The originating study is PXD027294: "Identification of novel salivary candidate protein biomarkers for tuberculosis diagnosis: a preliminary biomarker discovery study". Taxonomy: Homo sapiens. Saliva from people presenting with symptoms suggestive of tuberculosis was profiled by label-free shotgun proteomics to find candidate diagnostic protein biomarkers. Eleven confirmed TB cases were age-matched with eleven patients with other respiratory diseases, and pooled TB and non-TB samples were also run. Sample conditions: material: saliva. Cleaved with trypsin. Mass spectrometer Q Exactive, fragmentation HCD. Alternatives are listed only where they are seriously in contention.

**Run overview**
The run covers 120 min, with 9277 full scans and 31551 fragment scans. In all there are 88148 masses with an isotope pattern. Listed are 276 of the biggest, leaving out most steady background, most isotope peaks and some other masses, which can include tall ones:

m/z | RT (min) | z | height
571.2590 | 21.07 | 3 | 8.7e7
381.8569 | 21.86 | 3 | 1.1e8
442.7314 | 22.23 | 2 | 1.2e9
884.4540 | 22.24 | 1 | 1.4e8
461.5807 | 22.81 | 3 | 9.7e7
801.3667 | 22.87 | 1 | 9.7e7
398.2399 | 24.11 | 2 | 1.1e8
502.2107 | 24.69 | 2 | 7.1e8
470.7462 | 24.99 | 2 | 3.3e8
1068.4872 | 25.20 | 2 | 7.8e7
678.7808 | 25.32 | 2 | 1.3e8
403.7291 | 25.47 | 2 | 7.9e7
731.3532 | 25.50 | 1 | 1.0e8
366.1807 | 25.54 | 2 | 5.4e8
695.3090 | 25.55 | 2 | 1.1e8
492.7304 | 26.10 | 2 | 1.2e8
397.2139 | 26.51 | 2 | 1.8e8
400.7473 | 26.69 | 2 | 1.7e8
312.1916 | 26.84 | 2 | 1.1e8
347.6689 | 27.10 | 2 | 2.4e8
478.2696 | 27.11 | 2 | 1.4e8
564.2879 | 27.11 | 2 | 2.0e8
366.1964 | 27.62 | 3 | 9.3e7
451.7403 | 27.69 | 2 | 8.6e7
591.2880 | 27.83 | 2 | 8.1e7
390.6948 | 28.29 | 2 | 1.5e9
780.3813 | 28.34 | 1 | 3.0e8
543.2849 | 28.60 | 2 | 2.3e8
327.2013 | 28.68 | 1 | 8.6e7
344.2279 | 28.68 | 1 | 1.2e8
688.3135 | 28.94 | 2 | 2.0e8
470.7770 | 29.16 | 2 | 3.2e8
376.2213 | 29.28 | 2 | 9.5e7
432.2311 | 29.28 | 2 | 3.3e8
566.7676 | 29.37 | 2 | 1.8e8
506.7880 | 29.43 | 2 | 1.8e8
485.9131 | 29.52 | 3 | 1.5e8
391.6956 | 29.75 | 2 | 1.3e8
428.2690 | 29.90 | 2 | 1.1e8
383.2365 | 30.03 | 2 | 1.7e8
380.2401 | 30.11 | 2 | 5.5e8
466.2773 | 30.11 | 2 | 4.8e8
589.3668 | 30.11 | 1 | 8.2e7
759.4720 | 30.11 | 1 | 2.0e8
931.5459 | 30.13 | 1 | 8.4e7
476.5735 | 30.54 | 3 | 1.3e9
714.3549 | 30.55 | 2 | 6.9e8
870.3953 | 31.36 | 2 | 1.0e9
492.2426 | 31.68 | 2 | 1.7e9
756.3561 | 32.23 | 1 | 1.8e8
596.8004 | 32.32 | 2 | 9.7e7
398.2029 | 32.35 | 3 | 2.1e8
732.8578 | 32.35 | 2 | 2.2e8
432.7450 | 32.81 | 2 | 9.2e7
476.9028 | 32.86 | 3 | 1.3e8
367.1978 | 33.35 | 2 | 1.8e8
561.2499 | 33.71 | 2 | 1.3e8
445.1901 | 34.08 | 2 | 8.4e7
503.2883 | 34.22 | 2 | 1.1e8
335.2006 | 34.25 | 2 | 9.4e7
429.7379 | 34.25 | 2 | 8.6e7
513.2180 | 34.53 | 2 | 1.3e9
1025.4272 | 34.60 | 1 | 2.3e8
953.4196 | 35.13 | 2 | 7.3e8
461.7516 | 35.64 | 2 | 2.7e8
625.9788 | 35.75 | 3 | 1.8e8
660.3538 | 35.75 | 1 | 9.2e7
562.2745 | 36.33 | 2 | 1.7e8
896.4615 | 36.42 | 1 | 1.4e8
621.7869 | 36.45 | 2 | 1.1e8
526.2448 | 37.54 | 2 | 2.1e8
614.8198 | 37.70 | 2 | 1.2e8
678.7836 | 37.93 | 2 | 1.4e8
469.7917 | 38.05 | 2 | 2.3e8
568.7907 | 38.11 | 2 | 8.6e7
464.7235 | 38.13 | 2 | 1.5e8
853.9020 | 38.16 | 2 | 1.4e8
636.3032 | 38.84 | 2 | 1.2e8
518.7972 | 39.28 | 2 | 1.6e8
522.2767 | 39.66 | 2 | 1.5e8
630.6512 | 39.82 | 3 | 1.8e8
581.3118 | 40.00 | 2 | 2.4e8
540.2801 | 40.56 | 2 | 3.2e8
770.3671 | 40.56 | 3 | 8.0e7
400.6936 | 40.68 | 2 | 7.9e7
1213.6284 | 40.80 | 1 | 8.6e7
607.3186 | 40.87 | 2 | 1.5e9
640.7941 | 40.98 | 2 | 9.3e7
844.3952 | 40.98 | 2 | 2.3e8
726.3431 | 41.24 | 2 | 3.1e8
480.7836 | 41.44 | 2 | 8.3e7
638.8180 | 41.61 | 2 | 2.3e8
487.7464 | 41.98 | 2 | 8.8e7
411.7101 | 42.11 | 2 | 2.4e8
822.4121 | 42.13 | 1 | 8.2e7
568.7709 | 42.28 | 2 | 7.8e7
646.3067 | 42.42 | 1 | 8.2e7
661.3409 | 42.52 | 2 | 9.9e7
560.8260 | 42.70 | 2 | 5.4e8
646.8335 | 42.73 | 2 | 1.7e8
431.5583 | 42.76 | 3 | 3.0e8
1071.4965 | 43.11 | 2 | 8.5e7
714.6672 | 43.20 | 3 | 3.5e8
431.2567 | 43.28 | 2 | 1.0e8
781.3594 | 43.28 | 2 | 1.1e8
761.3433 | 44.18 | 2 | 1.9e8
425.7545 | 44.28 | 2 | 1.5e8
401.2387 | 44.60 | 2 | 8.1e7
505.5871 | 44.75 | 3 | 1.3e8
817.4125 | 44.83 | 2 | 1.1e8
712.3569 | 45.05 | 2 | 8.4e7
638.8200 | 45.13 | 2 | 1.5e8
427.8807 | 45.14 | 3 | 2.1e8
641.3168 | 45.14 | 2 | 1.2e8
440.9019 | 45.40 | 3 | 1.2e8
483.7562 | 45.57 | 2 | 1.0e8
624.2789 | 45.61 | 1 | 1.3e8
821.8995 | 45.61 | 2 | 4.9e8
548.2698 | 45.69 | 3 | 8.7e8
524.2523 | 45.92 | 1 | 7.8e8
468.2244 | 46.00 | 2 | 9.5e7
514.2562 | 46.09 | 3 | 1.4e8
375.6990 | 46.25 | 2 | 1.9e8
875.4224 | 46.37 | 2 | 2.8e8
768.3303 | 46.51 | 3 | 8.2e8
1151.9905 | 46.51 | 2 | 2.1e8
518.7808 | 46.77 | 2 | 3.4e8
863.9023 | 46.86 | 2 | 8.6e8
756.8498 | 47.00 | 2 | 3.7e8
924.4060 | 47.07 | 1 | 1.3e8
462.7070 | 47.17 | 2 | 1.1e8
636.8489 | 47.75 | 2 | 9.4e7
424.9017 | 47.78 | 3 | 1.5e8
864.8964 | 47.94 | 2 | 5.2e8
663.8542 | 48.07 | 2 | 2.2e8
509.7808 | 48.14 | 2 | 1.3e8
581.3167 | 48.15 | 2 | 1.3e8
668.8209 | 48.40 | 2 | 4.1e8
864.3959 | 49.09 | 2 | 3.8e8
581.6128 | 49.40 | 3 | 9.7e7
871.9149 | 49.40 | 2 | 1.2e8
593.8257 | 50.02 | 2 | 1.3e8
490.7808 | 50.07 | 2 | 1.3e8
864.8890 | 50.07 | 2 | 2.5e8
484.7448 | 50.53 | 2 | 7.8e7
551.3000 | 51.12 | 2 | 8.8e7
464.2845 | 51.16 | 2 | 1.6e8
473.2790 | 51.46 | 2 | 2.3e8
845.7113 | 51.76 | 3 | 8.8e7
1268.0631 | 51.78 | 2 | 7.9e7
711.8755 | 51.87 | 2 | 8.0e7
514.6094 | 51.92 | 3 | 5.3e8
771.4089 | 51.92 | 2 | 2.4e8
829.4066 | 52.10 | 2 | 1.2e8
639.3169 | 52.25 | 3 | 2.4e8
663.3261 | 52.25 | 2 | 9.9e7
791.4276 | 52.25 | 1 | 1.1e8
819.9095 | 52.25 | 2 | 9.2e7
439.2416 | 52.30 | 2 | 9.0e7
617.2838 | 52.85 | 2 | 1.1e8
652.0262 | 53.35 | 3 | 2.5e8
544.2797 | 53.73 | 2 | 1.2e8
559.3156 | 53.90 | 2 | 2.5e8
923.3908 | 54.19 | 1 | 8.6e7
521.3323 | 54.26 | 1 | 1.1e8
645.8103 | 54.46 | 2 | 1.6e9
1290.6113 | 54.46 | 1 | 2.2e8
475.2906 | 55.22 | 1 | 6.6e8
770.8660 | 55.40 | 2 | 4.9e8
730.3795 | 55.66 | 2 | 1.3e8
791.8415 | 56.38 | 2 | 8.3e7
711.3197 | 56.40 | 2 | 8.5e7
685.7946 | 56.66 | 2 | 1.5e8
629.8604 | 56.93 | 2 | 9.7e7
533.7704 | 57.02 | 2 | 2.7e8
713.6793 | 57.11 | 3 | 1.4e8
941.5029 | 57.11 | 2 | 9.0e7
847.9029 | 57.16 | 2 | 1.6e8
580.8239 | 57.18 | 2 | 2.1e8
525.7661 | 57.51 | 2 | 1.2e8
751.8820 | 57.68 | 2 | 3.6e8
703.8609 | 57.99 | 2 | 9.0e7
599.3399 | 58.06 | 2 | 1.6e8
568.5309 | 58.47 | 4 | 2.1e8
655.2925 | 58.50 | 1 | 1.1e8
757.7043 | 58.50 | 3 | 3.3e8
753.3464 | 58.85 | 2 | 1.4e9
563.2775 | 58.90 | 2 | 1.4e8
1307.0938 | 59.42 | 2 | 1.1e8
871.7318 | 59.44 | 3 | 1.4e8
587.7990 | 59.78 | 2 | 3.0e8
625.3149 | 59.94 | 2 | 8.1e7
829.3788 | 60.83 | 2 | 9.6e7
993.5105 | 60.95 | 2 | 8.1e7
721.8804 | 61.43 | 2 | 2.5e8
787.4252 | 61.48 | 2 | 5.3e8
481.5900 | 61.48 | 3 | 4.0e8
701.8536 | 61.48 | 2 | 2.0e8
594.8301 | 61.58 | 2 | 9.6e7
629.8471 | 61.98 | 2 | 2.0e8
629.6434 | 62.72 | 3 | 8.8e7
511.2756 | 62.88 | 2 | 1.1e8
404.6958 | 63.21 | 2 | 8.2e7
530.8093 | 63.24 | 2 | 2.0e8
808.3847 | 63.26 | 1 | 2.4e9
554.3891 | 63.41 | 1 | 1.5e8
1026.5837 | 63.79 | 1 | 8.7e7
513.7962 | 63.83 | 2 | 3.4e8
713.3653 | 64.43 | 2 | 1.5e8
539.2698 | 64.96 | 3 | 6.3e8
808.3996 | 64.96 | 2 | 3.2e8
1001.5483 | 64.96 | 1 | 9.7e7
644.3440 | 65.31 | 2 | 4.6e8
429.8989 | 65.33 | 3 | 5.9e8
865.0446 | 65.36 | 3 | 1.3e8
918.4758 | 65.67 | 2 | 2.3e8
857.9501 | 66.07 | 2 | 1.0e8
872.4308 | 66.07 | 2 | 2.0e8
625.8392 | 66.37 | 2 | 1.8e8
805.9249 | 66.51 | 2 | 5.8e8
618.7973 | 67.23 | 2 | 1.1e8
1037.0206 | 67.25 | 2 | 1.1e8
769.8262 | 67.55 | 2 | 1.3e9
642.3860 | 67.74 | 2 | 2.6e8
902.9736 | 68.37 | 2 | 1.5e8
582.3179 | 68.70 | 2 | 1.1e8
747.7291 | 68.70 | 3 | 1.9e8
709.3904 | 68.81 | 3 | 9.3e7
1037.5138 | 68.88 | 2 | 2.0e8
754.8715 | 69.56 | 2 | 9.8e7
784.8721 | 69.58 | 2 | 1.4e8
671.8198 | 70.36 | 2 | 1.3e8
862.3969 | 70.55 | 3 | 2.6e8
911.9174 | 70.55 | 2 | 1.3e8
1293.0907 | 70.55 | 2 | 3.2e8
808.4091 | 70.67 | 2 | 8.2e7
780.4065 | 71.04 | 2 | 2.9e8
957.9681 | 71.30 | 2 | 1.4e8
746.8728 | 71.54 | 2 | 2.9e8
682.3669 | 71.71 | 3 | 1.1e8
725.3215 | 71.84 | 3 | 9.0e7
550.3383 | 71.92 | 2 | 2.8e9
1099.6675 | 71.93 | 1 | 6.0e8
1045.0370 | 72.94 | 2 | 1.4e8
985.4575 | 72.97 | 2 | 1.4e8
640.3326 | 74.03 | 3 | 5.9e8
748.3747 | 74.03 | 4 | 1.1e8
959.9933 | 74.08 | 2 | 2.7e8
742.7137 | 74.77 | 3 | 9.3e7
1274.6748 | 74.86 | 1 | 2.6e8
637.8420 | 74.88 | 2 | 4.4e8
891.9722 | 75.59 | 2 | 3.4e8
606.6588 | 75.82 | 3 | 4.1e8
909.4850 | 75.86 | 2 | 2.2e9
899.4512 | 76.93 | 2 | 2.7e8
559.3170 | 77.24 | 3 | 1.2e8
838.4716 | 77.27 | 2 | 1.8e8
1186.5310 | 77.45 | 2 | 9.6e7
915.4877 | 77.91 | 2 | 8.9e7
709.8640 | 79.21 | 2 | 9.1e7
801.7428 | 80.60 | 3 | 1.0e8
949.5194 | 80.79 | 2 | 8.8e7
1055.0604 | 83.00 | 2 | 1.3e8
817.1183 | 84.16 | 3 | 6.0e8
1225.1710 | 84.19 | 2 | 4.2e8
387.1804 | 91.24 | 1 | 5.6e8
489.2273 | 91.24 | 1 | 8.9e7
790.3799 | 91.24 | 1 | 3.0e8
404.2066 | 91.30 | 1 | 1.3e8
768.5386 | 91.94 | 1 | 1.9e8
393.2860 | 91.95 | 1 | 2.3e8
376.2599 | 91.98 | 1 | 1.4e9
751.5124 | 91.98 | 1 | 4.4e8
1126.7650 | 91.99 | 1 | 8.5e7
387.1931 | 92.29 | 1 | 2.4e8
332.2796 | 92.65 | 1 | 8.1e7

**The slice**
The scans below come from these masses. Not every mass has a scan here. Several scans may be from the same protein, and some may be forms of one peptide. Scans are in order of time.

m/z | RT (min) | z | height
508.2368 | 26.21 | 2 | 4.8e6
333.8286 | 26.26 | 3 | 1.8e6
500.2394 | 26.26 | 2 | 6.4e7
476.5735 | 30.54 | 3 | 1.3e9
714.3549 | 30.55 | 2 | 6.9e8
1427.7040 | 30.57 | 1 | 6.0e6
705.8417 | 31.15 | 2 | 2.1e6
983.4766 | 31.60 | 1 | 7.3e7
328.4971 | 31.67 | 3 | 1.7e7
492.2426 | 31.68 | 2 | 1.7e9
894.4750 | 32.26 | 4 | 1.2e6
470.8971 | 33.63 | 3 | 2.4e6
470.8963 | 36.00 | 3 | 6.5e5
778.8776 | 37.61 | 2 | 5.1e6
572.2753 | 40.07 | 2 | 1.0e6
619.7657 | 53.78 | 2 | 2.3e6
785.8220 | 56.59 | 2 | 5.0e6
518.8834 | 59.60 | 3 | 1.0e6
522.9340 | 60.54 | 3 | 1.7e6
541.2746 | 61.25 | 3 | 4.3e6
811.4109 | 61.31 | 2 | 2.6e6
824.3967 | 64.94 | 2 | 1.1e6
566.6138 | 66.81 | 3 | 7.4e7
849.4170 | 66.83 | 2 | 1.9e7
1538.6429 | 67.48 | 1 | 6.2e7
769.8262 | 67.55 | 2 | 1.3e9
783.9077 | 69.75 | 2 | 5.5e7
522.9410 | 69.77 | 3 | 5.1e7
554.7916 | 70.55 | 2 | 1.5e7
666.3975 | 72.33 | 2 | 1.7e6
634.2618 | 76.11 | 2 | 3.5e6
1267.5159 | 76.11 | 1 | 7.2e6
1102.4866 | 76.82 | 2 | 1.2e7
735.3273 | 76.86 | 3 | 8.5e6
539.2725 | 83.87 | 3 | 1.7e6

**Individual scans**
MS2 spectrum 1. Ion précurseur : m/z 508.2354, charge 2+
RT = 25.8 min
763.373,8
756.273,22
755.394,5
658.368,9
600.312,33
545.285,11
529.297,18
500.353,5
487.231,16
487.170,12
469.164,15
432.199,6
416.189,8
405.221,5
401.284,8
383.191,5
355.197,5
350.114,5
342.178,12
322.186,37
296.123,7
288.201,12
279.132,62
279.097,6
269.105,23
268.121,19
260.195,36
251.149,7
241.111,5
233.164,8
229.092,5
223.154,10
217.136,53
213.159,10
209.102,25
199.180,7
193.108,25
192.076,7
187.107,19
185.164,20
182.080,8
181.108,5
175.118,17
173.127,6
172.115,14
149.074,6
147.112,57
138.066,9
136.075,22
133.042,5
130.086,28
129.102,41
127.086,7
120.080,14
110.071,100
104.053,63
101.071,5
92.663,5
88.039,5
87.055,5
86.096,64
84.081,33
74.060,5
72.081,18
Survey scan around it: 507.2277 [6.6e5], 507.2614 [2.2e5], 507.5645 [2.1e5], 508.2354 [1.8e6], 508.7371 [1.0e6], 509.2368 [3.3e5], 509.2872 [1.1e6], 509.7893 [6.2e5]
Peak assignments: y1+ +K 147.112; y2+ +I 260.195; y5+ +PGD 529.297; b2+ +HM 269.105; b3+ +W(diox) 487.170; b6+ +PGD 756.273; y1-H2O+ 129.102; y1-NH3+ 130.086; b3-H2O+ 469.164; a2+ 241.111; int(PGDI) 383.191; Imm-K-NH3 84.081; Imm-L/I 86.096; Imm-D 88.039; Imm-M 104.053; Imm-H 110.071
Best candidate: HMW(diox)PGDIK [0.90]

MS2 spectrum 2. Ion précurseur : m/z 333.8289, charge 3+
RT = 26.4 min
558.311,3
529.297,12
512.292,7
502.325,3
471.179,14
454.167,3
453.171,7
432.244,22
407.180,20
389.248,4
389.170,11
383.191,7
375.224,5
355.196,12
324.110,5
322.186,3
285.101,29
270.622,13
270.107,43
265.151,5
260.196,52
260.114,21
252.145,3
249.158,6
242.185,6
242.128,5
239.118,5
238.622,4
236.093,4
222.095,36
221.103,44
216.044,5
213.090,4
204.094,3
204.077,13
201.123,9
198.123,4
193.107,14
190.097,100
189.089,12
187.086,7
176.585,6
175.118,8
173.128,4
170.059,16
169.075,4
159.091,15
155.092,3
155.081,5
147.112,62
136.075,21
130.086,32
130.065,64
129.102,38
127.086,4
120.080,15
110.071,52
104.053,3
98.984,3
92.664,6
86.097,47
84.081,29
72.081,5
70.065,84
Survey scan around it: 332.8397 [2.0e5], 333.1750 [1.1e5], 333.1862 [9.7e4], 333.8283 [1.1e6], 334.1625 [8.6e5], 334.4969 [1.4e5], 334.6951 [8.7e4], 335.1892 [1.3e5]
Relative to scan 1, the neutral mass is about 15.99 Da lighter. The peaks in common include scan 1's y1+, y2+ and y5+. Shifted by that mass: that scan's b3+ to 471.179.
Peak assignments: y1+ +K 147.112; y2+ +I 260.196; y3+ +D 375.224; y4+ +G 432.244; y5+ +P 529.297; y5++ 265.151; b2+ +HM(ox) 285.101; b3+ +W 471.179; b3++ 236.093; y1-H2O+ 129.102; y1-NH3+ 130.086; y2-H2O+ 242.185; b2-CH4SO+ 221.103; b3-CH4SO+ 407.180; b3-H2O+ 453.171; int(PG-CO) 127.086; int(PG) 155.081; int(PGD) 270.107; int(PGDI) 383.191; Imm-P 70.065; Imm-K-NH3 84.081; Imm-L/I 86.097; Imm-M 104.053; Imm-H 110.071; Imm-W 159.091
Best candidate: HM(ox)WPGDIK [0.98]

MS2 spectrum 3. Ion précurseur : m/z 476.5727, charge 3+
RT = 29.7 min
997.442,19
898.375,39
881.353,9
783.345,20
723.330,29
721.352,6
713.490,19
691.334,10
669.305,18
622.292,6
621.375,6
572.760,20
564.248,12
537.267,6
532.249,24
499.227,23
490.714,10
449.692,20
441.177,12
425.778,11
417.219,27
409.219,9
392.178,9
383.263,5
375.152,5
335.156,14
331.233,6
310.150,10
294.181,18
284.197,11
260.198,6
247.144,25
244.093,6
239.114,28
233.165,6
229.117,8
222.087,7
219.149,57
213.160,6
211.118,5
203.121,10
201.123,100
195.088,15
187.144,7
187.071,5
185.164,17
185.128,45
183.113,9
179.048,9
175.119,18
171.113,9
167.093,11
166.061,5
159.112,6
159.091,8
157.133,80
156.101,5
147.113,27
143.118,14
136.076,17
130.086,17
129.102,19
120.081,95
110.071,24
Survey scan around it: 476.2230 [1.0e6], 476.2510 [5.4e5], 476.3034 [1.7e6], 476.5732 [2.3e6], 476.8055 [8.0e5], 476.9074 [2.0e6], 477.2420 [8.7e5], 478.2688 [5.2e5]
Peak assignments: y1+ +R 175.119; y3+ +NQ 417.219; y4+ +D 532.249; y5+ +H 669.305; y5++ 335.156; y6+ +N 783.345; y6++ 392.178; y7+ +D 898.375; y7++ 449.692; y8+ +V 997.442; y8++ 499.227; y9++ +F 572.760; y10++ +V 622.292; b2+ +AL 185.128; b3+ +V 284.197; y7-NH3+ 881.353; y7-NH3++ 441.177; y8-NH3++ 490.714; y9-NH3++ 564.248; a2+ 157.133; int(LV-CO) 185.164; int(LV) 213.160; int(VF-CO) 219.149; int(VF) 247.144; Imm-H 110.071; Imm-F 120.081
Best candidate: ALVFVDNHDNQR [0.99]
Probably co-isolated: THAVLVALK (2+), giving y1+ 147.113; b2+ 239.114; y2+ 260.198; b3+ 310.150; y3+ 331.233; b4+ 409.219; b6+ 621.375; y7+ 713.490

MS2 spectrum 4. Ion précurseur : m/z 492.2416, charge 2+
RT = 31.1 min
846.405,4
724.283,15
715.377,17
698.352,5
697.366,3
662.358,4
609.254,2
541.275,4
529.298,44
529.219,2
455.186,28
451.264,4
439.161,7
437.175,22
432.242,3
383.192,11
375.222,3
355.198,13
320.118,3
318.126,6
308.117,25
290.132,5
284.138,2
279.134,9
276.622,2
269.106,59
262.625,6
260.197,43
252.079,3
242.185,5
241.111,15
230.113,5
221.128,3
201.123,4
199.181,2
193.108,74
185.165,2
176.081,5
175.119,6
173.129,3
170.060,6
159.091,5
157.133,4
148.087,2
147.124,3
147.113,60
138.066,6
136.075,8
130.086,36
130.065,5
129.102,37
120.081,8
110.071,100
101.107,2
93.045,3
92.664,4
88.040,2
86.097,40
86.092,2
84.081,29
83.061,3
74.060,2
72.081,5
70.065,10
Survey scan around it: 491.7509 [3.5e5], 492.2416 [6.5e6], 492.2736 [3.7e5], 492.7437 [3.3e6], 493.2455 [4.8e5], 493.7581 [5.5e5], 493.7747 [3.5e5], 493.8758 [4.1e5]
Compared with scan 2, this peptide measures about 16.00 Da lighter. The peaks in common include scan 2's y1+, y2+, y3+, y4+ and y5+. Moved by the same mass: that scan's b2+ to 269.106, b3+ to 455.186.
Peak assignments: y1+ +K 147.113; y2+ +I 260.197; y3+ +D 375.222; y4+ +G 432.242; y5+ +P 529.298; y6+ +W 715.377; y7+ +M 846.405; b2+ +HM 269.106; b3+ +W 455.186; b4++ +P 276.622; b5+ +G 609.254; b6+ +D 724.283; y1-H2O+ 129.102; y1-NH3+ 130.086; y2-H2O+ 242.185; y6-H2O+ 697.366; y6-NH3+ 698.352; b3-H2O+ 437.175; a2+ 241.111; int(WP) 284.138; int(MW-CO) 290.132; int(MW) 318.126; int(PGDI) 383.192; Imm-P 70.065; Imm-K-NH3 84.081; Imm-L/I 86.097; Imm-D 88.040; Imm-K 101.107; Imm-H 110.071; Imm-W 159.091
Best candidate: HMWPGDIK [0.99]

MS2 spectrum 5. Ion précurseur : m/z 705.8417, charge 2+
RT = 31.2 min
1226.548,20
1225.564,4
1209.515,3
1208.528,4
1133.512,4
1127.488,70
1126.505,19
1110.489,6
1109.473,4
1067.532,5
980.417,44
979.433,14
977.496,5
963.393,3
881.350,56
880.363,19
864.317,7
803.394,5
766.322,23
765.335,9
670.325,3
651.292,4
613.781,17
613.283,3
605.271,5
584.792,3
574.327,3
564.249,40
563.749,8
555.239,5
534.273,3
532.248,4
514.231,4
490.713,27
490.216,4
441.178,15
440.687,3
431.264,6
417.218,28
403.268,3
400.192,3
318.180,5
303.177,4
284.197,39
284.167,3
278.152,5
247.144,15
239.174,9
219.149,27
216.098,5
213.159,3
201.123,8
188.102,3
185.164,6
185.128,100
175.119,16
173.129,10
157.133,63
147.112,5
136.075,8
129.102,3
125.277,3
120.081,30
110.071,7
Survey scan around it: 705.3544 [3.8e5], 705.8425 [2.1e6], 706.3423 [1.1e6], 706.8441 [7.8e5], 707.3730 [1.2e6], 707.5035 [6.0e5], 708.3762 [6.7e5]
Compared with scan 3, the neutral mass is about 17.03 Da lighter. Shared peaks include that scan's b2+, b3+, y1+, y3+ and y4+. Moved by the same mass, divided by the ion's charge: that scan's y6+ to 766.322, y7+ to 881.350, y7++ to 441.178, y8+ to 980.417, y8++ to 490.713.
Peak assignments: y1+ +R 175.119; y2+ +Q 303.177; y3+ +N 417.218; y4+ +D 532.248; y6+ +N(-nh3)H 766.322; y7+ +D 881.350; y7++ 441.178; y8+ +V 980.417; y8++ 490.713; y9+ +F 1127.488; y9++ 564.249; y10+ +V 1226.548; y10++ 613.781; y11++ +L 670.325; b2+ +AL 185.128; b3+ +V 284.197; b4+ +F 431.264; y3-NH3+ 400.192; y4-H2O+ 514.231; y5-H2O+ 651.292; y7-NH3+ 864.317; y8-NH3+ 963.393; y9-H2O+ 1109.473; y9-H2O++ 555.239; y10-NH3++ 605.271; a2+ 157.133; a4+ 403.268; int(LV-CO) 185.164; int(LV) 213.159; int(VF-CO) 219.149; int(VF) 247.144; Imm-H 110.071; Imm-F 120.081
Best candidate: ALVFVDN(-nh3)HDNQR [0.75]

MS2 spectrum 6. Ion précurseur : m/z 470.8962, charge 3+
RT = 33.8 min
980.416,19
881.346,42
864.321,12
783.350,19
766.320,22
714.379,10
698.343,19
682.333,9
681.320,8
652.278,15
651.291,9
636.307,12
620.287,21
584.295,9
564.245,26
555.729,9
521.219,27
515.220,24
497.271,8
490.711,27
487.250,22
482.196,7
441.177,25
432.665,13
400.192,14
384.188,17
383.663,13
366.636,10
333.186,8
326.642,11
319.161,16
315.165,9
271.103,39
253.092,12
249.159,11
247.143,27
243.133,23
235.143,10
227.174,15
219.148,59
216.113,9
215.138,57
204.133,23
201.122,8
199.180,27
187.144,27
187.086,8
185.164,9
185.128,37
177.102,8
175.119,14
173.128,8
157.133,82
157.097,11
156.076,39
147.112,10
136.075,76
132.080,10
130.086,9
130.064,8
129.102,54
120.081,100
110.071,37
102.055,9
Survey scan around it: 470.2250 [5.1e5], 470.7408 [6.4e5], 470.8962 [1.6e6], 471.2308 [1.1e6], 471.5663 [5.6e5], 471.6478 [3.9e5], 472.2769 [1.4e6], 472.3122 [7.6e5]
Peak assignments: y1+ +R 175.119; y3+ +N(-nh3)Q 400.192; y4+ +D 515.220; y5+ +H 652.278; y5++ 326.642; y6+ +N 766.320; y6++ 383.663; y7+ +D 881.346; y7++ 441.177; y8+ +V 980.416; y8++ 490.711; y9++ +F 564.245; b2+ +AL 185.128; y7-NH3+ 864.321; y7-NH3++ 432.665; y8-NH3++ 482.196; y9-NH3++ 555.729; a2+ 157.133; Imm-H 110.071; Imm-F 120.081
Best candidate: ALVFVDNHDN(-nh3)QR [0.50] or ALVFVDNHDNQ(-nh3)R [0.25]

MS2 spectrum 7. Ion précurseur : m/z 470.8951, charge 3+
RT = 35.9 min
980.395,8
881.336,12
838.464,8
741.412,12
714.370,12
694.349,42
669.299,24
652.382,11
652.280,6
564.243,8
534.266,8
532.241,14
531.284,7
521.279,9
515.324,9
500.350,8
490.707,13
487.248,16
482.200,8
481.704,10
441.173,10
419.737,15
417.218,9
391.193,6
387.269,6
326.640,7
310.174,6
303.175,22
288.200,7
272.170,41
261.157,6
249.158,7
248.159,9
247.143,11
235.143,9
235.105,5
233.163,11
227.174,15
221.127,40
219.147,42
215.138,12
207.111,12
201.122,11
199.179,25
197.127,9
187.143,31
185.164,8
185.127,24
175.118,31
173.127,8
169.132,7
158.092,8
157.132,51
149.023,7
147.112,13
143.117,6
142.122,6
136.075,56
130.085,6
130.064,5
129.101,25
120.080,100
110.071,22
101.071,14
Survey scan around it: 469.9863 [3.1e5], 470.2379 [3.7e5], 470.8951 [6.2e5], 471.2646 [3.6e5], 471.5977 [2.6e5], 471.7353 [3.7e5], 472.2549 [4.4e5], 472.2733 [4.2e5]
Relative to scan 3, this peptide measures about 17.03 Da lighter. Shared peaks include that scan's b2+, y1+, y3+, y4+ and y5+. Shifted by that mass, divided by the ion's charge: that scan's y7+ to 881.336, y7++ to 441.173, y8+ to 980.395, y8++ to 490.707, y9++ to 564.243.
Peak assignments: y1+ +R 175.118; y2+ +Q 303.175; y3+ +N 417.218; y4+ +D 532.241; y5+ +H 669.299; y7+ +DN(-nh3) 881.336; y7++ 441.173; y8+ +V 980.395; y8++ 490.707; y9++ +F 564.243; b2+ +AL 185.127; y1-NH3+ 158.092; y5-NH3+ 652.280; y5-NH3++ 326.640; y8-H2O++ 481.704; y8-NH3++ 482.200; a2+ 157.132; Imm-Q 101.071; Imm-H 110.071; Imm-F 120.080
Best candidate: ALVFVDN(-nh3)HDNQR [0.70]

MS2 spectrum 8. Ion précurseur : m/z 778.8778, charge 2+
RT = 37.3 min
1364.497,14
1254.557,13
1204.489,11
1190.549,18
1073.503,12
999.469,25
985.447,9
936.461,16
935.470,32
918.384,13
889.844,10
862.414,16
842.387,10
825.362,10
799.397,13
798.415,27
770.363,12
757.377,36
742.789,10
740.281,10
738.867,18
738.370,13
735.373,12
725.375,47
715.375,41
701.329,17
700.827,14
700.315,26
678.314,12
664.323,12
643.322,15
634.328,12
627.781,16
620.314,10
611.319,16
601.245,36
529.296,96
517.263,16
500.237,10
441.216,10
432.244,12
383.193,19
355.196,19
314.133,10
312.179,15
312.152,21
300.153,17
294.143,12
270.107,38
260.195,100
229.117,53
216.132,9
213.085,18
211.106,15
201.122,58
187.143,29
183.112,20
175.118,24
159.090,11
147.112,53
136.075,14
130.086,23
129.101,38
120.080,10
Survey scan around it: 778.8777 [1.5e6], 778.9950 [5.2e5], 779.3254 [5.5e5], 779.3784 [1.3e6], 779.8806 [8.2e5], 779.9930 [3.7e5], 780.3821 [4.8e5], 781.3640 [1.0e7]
Peak assignments: y1+ +K 147.112; y2+ +I 260.195; y4+ +GD 432.244; y5+ +P 529.296; y6+ +W 715.375; y7+ +M(ox) 862.414; y8+ +H 999.469; y8++ 500.237; b2+ +LD 229.117; b3+ +A 300.153; b7+ 842.387; y1-H2O+ 129.101; y1-NH3+ 130.086; y7-CH4SO+ 798.415; y8-CH4SO+ 935.470; b2-H2O+ 211.106; b6-NH3+ 678.314; a2+ 201.122; precursor-NH3++ 770.363; int(PGD) 270.107; int(PGDI) 383.193; Imm-W 159.090
Best candidate: LDASK(carb)HM(ox)WPGDIK [0.45] or IDASK(carb)HM(ox)WPGDIK [0.45]

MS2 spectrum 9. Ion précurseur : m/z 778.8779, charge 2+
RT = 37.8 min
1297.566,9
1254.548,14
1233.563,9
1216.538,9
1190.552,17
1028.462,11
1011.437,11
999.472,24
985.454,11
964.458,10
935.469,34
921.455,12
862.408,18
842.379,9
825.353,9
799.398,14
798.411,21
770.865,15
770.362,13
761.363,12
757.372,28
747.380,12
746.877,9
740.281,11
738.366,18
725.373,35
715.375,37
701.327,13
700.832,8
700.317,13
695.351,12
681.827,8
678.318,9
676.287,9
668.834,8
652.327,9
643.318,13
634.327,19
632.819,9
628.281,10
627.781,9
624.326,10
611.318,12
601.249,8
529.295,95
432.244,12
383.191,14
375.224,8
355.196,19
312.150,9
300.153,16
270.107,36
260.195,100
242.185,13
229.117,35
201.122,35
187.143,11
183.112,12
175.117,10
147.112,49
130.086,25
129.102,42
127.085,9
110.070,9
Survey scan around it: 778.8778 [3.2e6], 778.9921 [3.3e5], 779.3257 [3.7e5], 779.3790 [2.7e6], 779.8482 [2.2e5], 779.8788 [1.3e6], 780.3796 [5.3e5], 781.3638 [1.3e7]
Peak assignments: y1+ +K 147.112; y2+ +I 260.195; y3+ +D 375.224; y4+ +G 432.244; y5+ +P 529.295; y6+ +W 715.375; y7+ +M(ox) 862.408; y8+ +H 999.472; b2+ +LD 229.117; b3+ +A 300.153; b6+ +SK(carb)H 695.351; b7+ +M(ox) 842.379; b8+ +W 1028.462; b11+ +PGD 1297.566; y1-H2O+ 129.102; y1-NH3+ 130.086; y2-H2O+ 242.185; y7-CH4SO+ 798.411; y8-CH4SO+ 935.469; b6-NH3+ 678.318; b7-NH3+ 825.353; b8-CH4SO+ 964.458; b8-NH3+ 1011.437; b11-CH4SO+ 1233.563; a2+ 201.122; precursor-CH4SO++ 746.877; precursor-NH3++ 770.362; int(PGD) 270.107; int(PGDI) 383.191; Imm-H 110.070; precursor-CH4SO++ 13C 747.380; precursor-NH3++ 13C 770.865
Best candidate: LDASK(carb)HM(ox)WPGDIK [0.45] or IDASK(carb)HM(ox)WPGDIK [0.45]

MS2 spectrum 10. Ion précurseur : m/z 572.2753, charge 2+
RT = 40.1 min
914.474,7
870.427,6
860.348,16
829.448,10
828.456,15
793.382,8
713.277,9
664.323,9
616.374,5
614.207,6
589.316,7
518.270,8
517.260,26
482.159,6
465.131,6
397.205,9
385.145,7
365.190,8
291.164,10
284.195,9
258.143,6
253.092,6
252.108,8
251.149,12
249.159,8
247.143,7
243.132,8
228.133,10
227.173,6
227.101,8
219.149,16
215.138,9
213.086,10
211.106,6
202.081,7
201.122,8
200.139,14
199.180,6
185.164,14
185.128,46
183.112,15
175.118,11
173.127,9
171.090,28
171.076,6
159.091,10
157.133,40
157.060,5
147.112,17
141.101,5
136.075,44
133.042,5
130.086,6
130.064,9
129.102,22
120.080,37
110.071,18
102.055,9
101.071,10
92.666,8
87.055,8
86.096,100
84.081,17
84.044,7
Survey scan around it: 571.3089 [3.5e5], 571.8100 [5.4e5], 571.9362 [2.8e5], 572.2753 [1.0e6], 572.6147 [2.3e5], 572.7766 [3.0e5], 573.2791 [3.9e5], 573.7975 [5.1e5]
Against scan 3, the neutral mass is about 284.16 Da lighter. The peaks in common include scan 3's b2+ and b3+. Shifted by that mass: that scan's y5+ to 385.145 (y3+ here), y7+ to 614.207 (y5+ here), y8+ to 713.277 (y6+ here).
Peak assignments: y3+ +HDN 385.145; y5+ +DN 614.207; y6+ +V 713.277; y7+ +F 860.348; b2+ +AL 185.128; b3+ +V 284.195; y4-NH3+ 482.159; a2+ 157.133; Imm-L/I 86.096; Imm-N 87.055; Imm-H 110.071; Imm-F 120.080
Best candidate: ALVFVDNHDN [0.75]

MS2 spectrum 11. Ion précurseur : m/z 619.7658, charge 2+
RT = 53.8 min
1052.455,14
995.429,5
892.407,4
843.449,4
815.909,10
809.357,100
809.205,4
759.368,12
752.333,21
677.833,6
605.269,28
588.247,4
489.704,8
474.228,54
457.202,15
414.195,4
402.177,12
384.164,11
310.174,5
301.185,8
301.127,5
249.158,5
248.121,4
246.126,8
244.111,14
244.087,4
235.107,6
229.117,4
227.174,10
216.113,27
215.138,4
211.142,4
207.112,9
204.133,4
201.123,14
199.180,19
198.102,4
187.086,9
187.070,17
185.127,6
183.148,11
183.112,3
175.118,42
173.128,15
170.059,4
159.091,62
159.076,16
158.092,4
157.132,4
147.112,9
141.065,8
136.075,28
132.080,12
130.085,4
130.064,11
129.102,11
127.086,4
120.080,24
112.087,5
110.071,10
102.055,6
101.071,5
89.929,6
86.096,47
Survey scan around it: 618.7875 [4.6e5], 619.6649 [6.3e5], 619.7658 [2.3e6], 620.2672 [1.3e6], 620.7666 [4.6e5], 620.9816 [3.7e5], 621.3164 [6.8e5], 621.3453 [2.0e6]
Peak assignments: y1+ +R 175.118; y4+ +PSD 474.228; y5+ +M 605.269; y6+ +F 752.333; y7+ +G 809.357; y8+ +W 995.429; y9+ +G 1052.455; b2+ +GE 187.070; y1-NH3+ 158.092; y4-NH3+ 457.202; y5-NH3+ 588.247; y8-NH3++ 489.704; a2+ 159.076; int(GWG) 301.127; Imm-E 102.055; Imm-R-NH3 112.087; Imm-F 120.080; Imm-W 159.091
Best candidate: GEGWGFMPSDR [0.99]

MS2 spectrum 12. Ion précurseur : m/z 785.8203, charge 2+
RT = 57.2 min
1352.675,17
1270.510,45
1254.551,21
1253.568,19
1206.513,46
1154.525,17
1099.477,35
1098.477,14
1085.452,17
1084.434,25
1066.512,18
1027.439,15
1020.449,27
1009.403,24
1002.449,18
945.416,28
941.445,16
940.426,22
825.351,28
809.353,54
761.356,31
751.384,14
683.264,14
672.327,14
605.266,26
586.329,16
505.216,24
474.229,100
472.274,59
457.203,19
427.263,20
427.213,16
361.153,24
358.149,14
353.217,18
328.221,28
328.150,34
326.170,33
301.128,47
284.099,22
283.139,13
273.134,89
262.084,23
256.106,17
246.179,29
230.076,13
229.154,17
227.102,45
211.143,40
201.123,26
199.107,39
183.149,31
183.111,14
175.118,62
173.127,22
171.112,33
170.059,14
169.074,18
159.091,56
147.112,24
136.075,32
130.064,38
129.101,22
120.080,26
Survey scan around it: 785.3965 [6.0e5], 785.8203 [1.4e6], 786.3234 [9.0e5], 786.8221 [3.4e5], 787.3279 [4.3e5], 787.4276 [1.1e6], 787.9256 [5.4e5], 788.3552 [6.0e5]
Compared with scan 11, this peptide measures about 332.11 Da heavier. The peaks in common include that scan's y1+, y4+, y5+ and y7+. Moved by the same mass: that scan's y6+ to 1084.434 (y9+ here).
Peak assignments: y1+ +R 175.118; y4+ +PSD 474.229; y5+ +M 605.266; y7+ +GF 809.353; y8+ +W(diox) 1027.439; y9+ +G 1084.434; y11+ +GE 1270.510; b2+ +NW 301.128; b3+ +G 358.149; y4-NH3+ 457.203; y8-H2O+ 1009.403; y8-H2O++ 505.216; b2-NH3+ 284.099; a2+ 273.134; Imm-F 120.080; Imm-W 159.091
Best candidate: NWGEGW(diox)GFMPSDR [0.90]

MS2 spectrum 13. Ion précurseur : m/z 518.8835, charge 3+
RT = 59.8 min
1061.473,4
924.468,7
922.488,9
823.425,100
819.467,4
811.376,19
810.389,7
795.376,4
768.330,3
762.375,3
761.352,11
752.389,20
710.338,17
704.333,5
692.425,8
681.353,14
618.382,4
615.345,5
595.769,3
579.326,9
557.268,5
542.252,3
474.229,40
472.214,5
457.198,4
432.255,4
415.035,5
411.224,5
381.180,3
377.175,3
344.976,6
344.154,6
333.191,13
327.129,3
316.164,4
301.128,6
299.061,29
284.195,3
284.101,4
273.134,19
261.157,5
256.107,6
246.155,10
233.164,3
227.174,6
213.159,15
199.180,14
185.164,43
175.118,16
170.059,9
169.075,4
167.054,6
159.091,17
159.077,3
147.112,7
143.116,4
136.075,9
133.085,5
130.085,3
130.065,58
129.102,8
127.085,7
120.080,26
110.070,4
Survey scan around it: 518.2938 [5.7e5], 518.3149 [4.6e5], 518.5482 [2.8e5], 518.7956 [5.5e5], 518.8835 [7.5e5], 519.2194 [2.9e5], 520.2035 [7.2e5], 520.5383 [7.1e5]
Against scan 12, the neutral mass is about 16.00 Da lighter. Recurring here: scan 12's b2+, y1+ and y4+.
Peak assignments: y1+ +R 175.118; y3+ +SD 377.175; y4+ +P 474.229; y6+ +FM(ox) 768.330; b2+ +NW 301.128; y4-NH3+ 457.198; y5-CH4SO+ 557.268; y6-CH4SO+ 704.333; y7-CH4SO+ 761.352; b2-NH3+ 284.101; a2+ 273.134; Imm-F 120.080; Imm-W 159.091
Best candidate: NWGEGWGFM(ox)PSDR [0.90]

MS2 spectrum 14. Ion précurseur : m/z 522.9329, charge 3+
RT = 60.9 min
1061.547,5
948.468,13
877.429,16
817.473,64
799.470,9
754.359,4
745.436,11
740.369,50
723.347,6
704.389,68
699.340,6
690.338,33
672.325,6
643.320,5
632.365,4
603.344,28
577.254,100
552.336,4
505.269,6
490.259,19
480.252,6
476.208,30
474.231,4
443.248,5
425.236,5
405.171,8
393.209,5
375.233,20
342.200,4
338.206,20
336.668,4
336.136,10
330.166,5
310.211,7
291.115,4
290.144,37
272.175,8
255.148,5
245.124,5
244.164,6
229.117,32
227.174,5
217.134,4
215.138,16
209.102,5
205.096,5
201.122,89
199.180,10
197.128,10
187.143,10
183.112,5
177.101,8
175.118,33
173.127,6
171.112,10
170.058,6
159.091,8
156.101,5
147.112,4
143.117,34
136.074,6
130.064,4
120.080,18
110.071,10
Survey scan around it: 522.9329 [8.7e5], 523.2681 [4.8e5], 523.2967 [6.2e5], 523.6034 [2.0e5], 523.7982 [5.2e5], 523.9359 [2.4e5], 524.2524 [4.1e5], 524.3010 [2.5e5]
Peak assignments: y1+ +R 175.118; y4+ +GFT 480.252; y5+ +Y 643.320; y6+ +P 740.369; y7+ +H 877.429; y8+ +A 948.468; y9+ +L 1061.547; b2+ +AV 171.112; y6-NH3+ 723.347; a2+ 143.117; int(GFM) 336.136; Imm-H 110.071; Imm-F 120.080; Imm-Y 136.074
Best candidate: AVGFMLAHPYGFTR [0.99]

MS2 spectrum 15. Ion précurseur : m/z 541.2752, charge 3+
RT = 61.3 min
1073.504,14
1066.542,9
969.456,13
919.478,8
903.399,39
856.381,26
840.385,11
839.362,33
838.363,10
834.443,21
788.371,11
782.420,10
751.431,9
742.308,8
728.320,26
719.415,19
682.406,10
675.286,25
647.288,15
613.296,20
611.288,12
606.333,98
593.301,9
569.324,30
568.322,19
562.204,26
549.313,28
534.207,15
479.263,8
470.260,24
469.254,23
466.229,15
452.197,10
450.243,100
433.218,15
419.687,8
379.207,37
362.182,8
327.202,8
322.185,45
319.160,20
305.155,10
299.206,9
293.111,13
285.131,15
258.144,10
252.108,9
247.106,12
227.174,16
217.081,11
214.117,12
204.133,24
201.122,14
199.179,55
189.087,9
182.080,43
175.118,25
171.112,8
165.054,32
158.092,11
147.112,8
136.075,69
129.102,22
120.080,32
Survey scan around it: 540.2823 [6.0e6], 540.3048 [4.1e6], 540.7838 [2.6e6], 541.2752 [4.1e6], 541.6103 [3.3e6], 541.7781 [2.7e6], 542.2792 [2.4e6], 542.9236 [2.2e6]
Peak assignments: y1+ +R 175.118; y2+ +F 322.185; y3+ +G 379.207; y4+ +A 450.243; y5+ +V 549.313; y6+ +G 606.333; y7+ +I 719.415; y8+ +D 834.443; b4+ 562.204; b5+ +L 675.286; b6+ +I 788.371; b7+ +D 903.399; b9+ +IG 1073.504; y1-NH3+ 158.092; y2-NH3+ 305.155; y3-NH3+ 362.182; y4-NH3+ 433.218; b2-CH4SO+ 247.106; b5-CH4SO+ 611.288; b11-H2O++ 613.296; a4+ 534.207; int(IG) 171.112; int(LI-CO) 199.179; int(LI) 227.174; int(NH) 252.108; Imm-F 120.080; Imm-Y 136.075
Best candidate: YM(ox)NHLIDIGVAGFR [0.98]

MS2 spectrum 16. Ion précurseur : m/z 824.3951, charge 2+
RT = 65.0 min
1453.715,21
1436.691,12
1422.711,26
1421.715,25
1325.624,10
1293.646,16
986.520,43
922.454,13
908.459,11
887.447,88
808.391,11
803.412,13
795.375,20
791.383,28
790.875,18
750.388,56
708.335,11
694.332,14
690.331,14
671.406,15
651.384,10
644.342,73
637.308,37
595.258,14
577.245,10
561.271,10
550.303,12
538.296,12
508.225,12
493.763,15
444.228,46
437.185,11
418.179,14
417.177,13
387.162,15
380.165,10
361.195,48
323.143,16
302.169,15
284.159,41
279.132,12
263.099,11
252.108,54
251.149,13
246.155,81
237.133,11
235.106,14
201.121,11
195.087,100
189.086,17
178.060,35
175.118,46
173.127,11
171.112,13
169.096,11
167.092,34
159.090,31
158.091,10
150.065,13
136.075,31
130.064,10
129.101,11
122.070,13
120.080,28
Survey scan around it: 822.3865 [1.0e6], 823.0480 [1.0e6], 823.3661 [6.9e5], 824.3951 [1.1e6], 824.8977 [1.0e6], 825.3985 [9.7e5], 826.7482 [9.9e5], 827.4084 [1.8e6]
Peak assignments: none made
Best candidate: no reliable match

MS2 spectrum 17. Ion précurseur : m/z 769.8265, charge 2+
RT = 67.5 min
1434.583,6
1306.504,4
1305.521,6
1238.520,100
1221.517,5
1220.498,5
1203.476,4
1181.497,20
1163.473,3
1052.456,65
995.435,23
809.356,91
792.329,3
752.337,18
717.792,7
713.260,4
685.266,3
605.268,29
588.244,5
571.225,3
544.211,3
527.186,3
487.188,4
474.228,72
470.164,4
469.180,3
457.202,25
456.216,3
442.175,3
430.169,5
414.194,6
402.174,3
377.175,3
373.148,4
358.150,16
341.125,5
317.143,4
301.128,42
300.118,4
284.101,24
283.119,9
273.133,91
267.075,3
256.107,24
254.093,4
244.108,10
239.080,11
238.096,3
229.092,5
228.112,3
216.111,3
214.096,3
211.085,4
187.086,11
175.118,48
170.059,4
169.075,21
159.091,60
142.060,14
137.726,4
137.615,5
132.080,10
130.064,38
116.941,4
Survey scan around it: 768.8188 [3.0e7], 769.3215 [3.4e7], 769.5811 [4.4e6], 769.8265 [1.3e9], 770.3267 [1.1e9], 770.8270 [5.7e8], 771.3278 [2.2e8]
Against scan 13, the neutral mass is about 15.99 Da lighter. The peaks in common include that scan's b2+, y1+, y3+ and y4+. Moved by the same mass: scan 13's y6+ to 752.337.
Peak assignments: y1+ +R 175.118; y3+ +SD 377.175; y4+ +P 474.228; y5+ +M 605.268; y6+ +F 752.337; y7+ +G 809.356; y8+ +W 995.435; y9+ +G 1052.456; y10+ +E 1181.497; y11+ +G 1238.520; b2+ +NW 301.128; b3+ +G 358.150; b4+ +E 487.188; b5+ +G 544.211; y4-H2O+ 456.216; y4-NH3+ 457.202; y5-NH3+ 588.244; y7-NH3+ 792.329; y11-H2O+ 1220.498; b2-H2O+ 283.119; b2-NH3+ 284.101; b3-NH3+ 341.125; b4-H2O+ 469.180; b4-NH3+ 470.164; b5-NH3+ 527.186; b6-NH3+ 713.260; a2+ 273.133; int(WG-CO) 216.111; int(WG) 244.108; int(PSD) 300.118; int(WGE) 373.148; int(WGEG) 430.169; Imm-W 159.091
Best candidate: NWGEGWGFMPSDR [0.99]

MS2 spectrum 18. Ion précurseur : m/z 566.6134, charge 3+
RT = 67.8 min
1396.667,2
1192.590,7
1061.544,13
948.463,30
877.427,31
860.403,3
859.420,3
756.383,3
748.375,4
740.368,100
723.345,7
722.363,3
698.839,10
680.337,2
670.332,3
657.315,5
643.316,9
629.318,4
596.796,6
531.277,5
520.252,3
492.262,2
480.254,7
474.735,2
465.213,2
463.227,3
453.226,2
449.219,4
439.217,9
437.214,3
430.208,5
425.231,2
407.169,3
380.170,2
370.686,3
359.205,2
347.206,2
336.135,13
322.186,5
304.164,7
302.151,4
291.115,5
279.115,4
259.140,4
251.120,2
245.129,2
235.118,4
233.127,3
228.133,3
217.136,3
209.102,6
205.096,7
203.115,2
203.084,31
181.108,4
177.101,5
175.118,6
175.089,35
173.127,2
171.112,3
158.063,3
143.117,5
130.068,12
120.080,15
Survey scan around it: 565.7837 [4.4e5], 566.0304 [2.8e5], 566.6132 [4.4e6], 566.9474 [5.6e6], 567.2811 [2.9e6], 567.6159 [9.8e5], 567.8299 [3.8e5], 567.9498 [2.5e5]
Against scan 14, the neutral mass is about 131.04 Da heavier. Recurring here: scan 14's y1+, y4+, y5+, y6+, y7+, y8+ and y9+. Moved by the same mass: scan 14's b2+ to 302.151 (b3+ here).
Peak assignments: y1+ +R 175.118; y4+ +GFT 480.254; y5+ +Y 643.316; y6+ +P 740.368; y6++ 370.686; y7+ +H 877.427; y7++ 439.217; y8+ +A 948.463; y8++ 474.735; y9+ +L 1061.544; y9++ 531.277; y10+ +M 1192.590; y10++ 596.796; y11++ +F 670.332; y12+ +G 1396.667; y12++ 698.839; y13++ +V 748.375; b2+ +MA 203.084; b3+ +V 302.151; y2-NH3+ 259.140; y3-H2O++ 203.115; y4-NH3+ 463.227; y6-H2O+ 722.363; y6-NH3+ 723.345; y7-H2O+ 859.420; y7-NH3+ 860.403; y7-H2O++ 430.208; a2+ 175.089; int(AV-CO) 143.117; int(AV) 171.112; int(GF-CO) 177.101; int(AH-CO) 181.108; int(GF) 205.096; int(AH) 209.102; int(ML-CO) 217.136; int(AVG) 228.133; int(HP) 235.118; int(ML) 245.129; int(FM-CO) 251.120; int(FM) 279.115; int(VGF) 304.164; int(LAH) 322.186; int(GFM) 336.135; int(GFML) 449.219; int(MLAH) 453.226; int(PYGF) 465.213; Imm-F 120.080
Best candidate: MAVGFMLAHPYGFTR [0.99]

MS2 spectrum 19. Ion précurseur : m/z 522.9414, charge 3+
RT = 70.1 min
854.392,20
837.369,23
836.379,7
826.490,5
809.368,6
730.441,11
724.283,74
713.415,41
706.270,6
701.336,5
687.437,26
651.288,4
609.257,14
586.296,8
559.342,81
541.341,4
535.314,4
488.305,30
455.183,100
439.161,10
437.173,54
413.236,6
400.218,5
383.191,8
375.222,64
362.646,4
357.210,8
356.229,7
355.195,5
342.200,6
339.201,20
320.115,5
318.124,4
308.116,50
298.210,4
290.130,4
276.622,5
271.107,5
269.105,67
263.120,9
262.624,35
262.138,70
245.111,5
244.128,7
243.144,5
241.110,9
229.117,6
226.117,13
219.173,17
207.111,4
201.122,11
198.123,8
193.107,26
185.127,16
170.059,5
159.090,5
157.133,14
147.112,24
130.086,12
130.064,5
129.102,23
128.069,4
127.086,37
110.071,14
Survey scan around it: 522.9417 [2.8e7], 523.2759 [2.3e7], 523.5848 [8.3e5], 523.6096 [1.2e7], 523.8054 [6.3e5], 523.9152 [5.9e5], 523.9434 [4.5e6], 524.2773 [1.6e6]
Relative to scan 4, this peptide measures about 583.33 Da heavier. Recurring here: that scan's b2+, b3+, b4++, b5+, b6+ and y1+.
Peak assignments: y1+ +K 147.112; y2+ +D 262.138; y3+ +L 375.222; y4+ +I 488.305; y5+ +A 559.342; y6+ +K(carb) 730.441; b2+ +HM 269.105; b3+ +W 455.183; b4++ +P 276.622; b5+ +G 609.257; b6+ +D 724.283; b6++ 362.646; b7+ +I 837.369; y1-H2O+ 129.102; y1-NH3+ 130.086; y2-H2O+ 244.128; y2-NH3+ 245.111; y3-H2O+ 357.210; y6-NH3+ 713.415; b3-H2O+ 437.173; b6-H2O+ 706.270; a2+ 241.110; a7+ 809.368; int(AI-CO) 157.133; int(AI) 185.127; int(DI-CO) 201.122; int(DI) 229.117; int(K(carb)A) 243.144; int(MW-CO) 290.130; int(AIL) 298.210; int(MW) 318.124; int(ILD) 342.200; int(IK(carb)A) 356.229; int(PGDI) 383.191; int(DIK(carb)) 400.218; int(AILD) 413.236; Imm-H 110.071; Imm-W 159.090
Best candidate: HMWPGDIK(carb)AILDK [0.90]

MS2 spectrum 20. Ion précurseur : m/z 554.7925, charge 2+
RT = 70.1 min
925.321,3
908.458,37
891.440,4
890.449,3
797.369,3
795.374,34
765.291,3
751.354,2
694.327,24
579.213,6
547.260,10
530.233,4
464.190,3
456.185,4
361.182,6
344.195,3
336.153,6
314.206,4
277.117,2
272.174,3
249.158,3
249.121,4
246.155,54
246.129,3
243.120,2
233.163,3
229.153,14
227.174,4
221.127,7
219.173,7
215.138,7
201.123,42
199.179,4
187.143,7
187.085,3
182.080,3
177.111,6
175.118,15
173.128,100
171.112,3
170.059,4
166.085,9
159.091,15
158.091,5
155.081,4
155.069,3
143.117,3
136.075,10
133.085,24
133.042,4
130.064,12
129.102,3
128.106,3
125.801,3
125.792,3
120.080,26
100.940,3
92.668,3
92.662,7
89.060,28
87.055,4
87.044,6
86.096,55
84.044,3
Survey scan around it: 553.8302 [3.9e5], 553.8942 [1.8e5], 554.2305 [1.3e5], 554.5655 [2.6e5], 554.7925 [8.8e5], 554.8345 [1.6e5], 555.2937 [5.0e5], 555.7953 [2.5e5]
Peak assignments: y1+ +R 175.118; y2+ +A 246.155; y3+ +D 361.182; y4+ +W 547.260; y5+ +F 694.327; y6+ +T 795.374; y7+ +L 908.458; b2+ +SI 201.123; b3+ +L 314.206; y1-NH3+ 158.091; y4-NH3+ 530.233; y7-H2O+ 890.449; y7-NH3+ 891.440; a2+ 173.128; int(LT-CO) 187.143; int(IL-CO) 199.179; int(LT) 215.138; int(TF-CO) 221.127; int(IL) 227.174; int(TF) 249.121; Imm-L/I 86.096; Imm-F 120.080; Imm-W 159.091
Best candidate: SILTFWDAR [0.99]

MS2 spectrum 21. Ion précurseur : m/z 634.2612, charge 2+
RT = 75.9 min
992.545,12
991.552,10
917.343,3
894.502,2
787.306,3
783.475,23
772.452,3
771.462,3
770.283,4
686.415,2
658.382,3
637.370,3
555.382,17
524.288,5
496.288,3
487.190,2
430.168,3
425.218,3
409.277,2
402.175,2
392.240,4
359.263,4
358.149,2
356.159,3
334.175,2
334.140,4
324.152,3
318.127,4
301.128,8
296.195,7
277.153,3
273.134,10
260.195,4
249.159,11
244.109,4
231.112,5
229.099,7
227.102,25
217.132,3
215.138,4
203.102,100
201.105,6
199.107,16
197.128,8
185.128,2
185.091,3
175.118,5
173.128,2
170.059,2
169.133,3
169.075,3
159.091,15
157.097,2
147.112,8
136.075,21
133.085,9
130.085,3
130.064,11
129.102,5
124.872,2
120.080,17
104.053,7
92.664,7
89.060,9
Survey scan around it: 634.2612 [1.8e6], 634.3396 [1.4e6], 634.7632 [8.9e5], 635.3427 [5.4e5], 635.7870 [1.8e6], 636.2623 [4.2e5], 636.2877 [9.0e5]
Compared with scan 17, this peptide measures about 271.13 Da lighter. Shared peaks include that scan's b2+, b3+ and b4+. Shifted by that mass: that scan's y4+ to 203.102 (y2+ here), y5+ to 334.140 (y3+ here).
Peak assignments: y2+ +PS 203.102; y3+ +M 334.140; b2+ +NW 301.128; b3+ +G 358.149; b4+ +E 487.190; b7+ +GWG 787.306; y2-H2O+ 185.091; b7-NH3+ 770.283; b8-NH3+ 917.343; a2+ 273.134; int(WGEG) 430.168; Imm-M 104.053; Imm-F 120.080; Imm-W 159.091
Best candidate: NWGEGWGFMPS [0.99]

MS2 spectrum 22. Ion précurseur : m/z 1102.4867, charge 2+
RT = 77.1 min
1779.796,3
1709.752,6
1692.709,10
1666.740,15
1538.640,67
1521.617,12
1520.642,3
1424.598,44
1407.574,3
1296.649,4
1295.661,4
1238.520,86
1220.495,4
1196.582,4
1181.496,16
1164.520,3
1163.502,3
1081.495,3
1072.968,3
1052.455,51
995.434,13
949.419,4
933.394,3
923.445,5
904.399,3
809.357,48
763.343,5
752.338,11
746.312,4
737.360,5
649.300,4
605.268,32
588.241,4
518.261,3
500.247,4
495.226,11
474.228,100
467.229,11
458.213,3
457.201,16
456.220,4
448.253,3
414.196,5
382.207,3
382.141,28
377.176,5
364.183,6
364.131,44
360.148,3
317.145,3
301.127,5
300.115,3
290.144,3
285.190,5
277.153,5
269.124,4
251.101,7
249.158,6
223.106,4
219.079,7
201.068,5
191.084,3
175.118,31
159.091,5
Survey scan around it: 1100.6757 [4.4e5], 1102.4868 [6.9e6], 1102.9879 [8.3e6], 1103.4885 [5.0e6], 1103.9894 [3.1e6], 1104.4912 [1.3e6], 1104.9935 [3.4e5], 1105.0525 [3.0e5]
Compared with scan 17, the neutral mass is about 665.32 Da heavier. Recurring here: that scan's y4+, y5+, y6+, y7+, y8+, y9+, y10+ and y11+.
Peak assignments: y1+ +R 175.118; y2+ +D 290.144; y3+ +S 377.176; y4+ +P 474.228; y5+ +M 605.268; y6+ +F 752.338; y7+ +G 809.357; y8+ +W 995.434; y9+ +G 1052.455; y10+ +E 1181.496; y11+ +G 1238.520; y12+ +W 1424.598; y13+ +N 1538.640; y14+ +K(carb) 1709.752; b2+ +MS 219.079; b3+ +Y 382.141; b4+ +L 495.226; y3-NH3+ 360.148; y4-H2O+ 456.220; y4-NH3+ 457.201; y5-NH3+ 588.241; y12-NH3+ 1407.574; y13-H2O+ 1520.642; y13-NH3+ 1521.617; y14-NH3+ 1692.709; b2-H2O+ 201.068; b3-H2O+ 364.131; b5-NH3+ 649.300; b6-NH3+ 763.343; b7-NH3+ 949.419; a2+ 191.084; a4+ 467.229; int(SY-CO) 223.106; int(YL-CO) 249.158; int(SY) 251.101; int(YL) 277.153; int(LK(carb)) 285.190; int(PSD) 300.115; int(NW) 301.127; int(SYL) 364.183; int(YLK(carb)) 448.253; Imm-W 159.091
Best candidate: MSYLK(carb)NWGEGWGFMPSDR [0.90]

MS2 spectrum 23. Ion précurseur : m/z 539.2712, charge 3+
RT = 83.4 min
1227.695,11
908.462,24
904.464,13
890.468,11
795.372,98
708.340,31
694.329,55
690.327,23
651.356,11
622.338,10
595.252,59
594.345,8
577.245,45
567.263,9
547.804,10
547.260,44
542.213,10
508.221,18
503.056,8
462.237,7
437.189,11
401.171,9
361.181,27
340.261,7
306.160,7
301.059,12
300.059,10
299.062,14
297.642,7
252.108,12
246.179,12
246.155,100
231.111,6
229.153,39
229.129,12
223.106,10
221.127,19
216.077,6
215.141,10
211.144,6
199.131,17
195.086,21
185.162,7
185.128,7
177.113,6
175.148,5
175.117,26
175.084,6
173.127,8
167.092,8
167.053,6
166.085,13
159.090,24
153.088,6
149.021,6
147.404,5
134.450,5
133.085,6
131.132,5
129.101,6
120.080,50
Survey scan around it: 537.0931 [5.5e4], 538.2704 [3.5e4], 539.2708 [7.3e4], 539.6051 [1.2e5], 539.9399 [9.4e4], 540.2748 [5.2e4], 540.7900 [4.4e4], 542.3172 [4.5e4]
Relative to scan 20, the neutral mass is about 507.22 Da heavier. The peaks in common include that scan's y1+, y2+, y3+, y4+, y5+, y6+ and y7+. Shifted by that mass: that scan's b2+ to 708.340 (b9+ here).
Peak assignments: y1+ +R 175.117; y2+ +A 246.155; y3+ +D 361.181; y4+ +W 547.260; y5+ +F 694.329; y6+ +T 795.372; y7+ +L 908.462; b2+ +GH 195.086; b3+ +G 252.108; b6+ +AGG 437.189; b7+ +A 508.221; b8+ +S 595.252; b9+ +I 708.340; y2-NH3+ 229.129; b8-H2O+ 577.245; b9-H2O+ 690.327; b11-H2O+ 904.464; a2+ 167.092; a8+ 567.263; Imm-F 120.080; Imm-W 159.090
Best candidate: GHGAGGASILTFWDAR [0.99]

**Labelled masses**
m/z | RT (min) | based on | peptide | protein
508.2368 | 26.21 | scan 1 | HMW(diox)PGDIK | AMY1A (or a close relative)
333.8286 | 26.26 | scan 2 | HM(ox)WPGDIK | AMY1A (or a close relative)
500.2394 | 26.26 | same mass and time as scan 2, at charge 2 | HM(ox)WPGDIK | AMY1A (or a close relative)
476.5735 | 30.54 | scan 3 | ALVFVDNHDNQR | AMY1A (or a close relative)
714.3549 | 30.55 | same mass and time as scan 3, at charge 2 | ALVFVDNHDNQR | AMY1A (or a close relative)
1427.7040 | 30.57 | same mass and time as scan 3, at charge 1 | ALVFVDNHDNQR | AMY1A (or a close relative)
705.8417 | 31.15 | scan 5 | ALVFVDN(-nh3)HDNQR (uncertain) | AMY1A (or a close relative), if the peptide is right
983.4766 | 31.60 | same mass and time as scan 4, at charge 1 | HMWPGDIK | AMY1A (or a close relative)
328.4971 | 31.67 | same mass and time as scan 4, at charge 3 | HMWPGDIK | AMY1A (or a close relative)
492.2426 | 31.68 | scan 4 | HMWPGDIK | AMY1A (or a close relative)
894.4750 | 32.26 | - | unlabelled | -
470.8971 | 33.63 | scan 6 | ALVFVDNHDN(-nh3)QR (only a guess) | AMY1A (or a close relative), if the peptide is right
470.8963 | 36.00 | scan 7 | ALVFVDN(-nh3)HDNQR (uncertain) | AMY1A (or a close relative), if the peptide is right
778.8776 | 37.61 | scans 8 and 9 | LDASK(carb)HM(ox)WPGDIK (I or L uncertain) | AMY1A (or a close relative)
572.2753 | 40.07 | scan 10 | ALVFVDNHDN (uncertain) | AMY1A (or a close relative), if the peptide is right
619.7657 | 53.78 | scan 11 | GEGWGFMPSDR | AMY1A (or a close relative)
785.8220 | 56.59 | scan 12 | NWGEGW(diox)GFMPSDR | AMY1A (or a close relative)
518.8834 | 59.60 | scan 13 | NWGEGWGFM(ox)PSDR | AMY1A (or a close relative)
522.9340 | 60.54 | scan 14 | AVGFMLAHPYGFTR | AMY1A (or a close relative)
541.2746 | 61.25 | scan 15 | YM(ox)NHLIDIGVAGFR | AMY1A (or a close relative)
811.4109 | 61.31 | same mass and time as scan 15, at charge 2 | YM(ox)NHLIDIGVAGFR | AMY1A (or a close relative)
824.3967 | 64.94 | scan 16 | unlabelled | -
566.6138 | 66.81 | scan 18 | MAVGFMLAHPYGFTR | AMY1A (or a close relative)
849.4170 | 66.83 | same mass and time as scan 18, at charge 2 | MAVGFMLAHPYGFTR | AMY1A (or a close relative)
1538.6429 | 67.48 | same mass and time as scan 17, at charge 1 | NWGEGWGFMPSDR | AMY1A (or a close relative)
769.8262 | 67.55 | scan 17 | NWGEGWGFMPSDR | AMY1A (or a close relative)
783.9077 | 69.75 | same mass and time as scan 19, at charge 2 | HMWPGDIK(carb)AILDK | AMY1A (or a close relative)
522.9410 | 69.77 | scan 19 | HMWPGDIK(carb)AILDK | AMY1A (or a close relative)
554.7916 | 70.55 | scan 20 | SILTFWDAR | AMY1A (or a close relative)
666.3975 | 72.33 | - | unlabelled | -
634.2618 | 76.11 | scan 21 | NWGEGWGFMPS | AMY1A (or a close relative)
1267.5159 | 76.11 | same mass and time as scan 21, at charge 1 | NWGEGWGFMPS | AMY1A (or a close relative)
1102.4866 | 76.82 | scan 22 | MSYLK(carb)NWGEGWGFMPSDR | AMY1A (or a close relative)
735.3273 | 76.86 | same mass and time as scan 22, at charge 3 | MSYLK(carb)NWGEGWGFMPSDR | AMY1A (or a close relative)
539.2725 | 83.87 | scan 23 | GHGAGGASILTFWDAR | AMY1A (or a close relative)

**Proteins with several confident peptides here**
- Scans 1, 2, 3, 4, 8, 9, 11, 12, 13, 14, 15, 17, 18, 19, 20, 21, 22 and 23: 13 peptides of Alpha-amylase 1A (AMY1A, P0DUB6). These scans cover residues 197-228, 289-334 and 338-352 of its 511 residues. Each could also come from a close relative. Scans 5, 6, 7 and 10 may belong here too.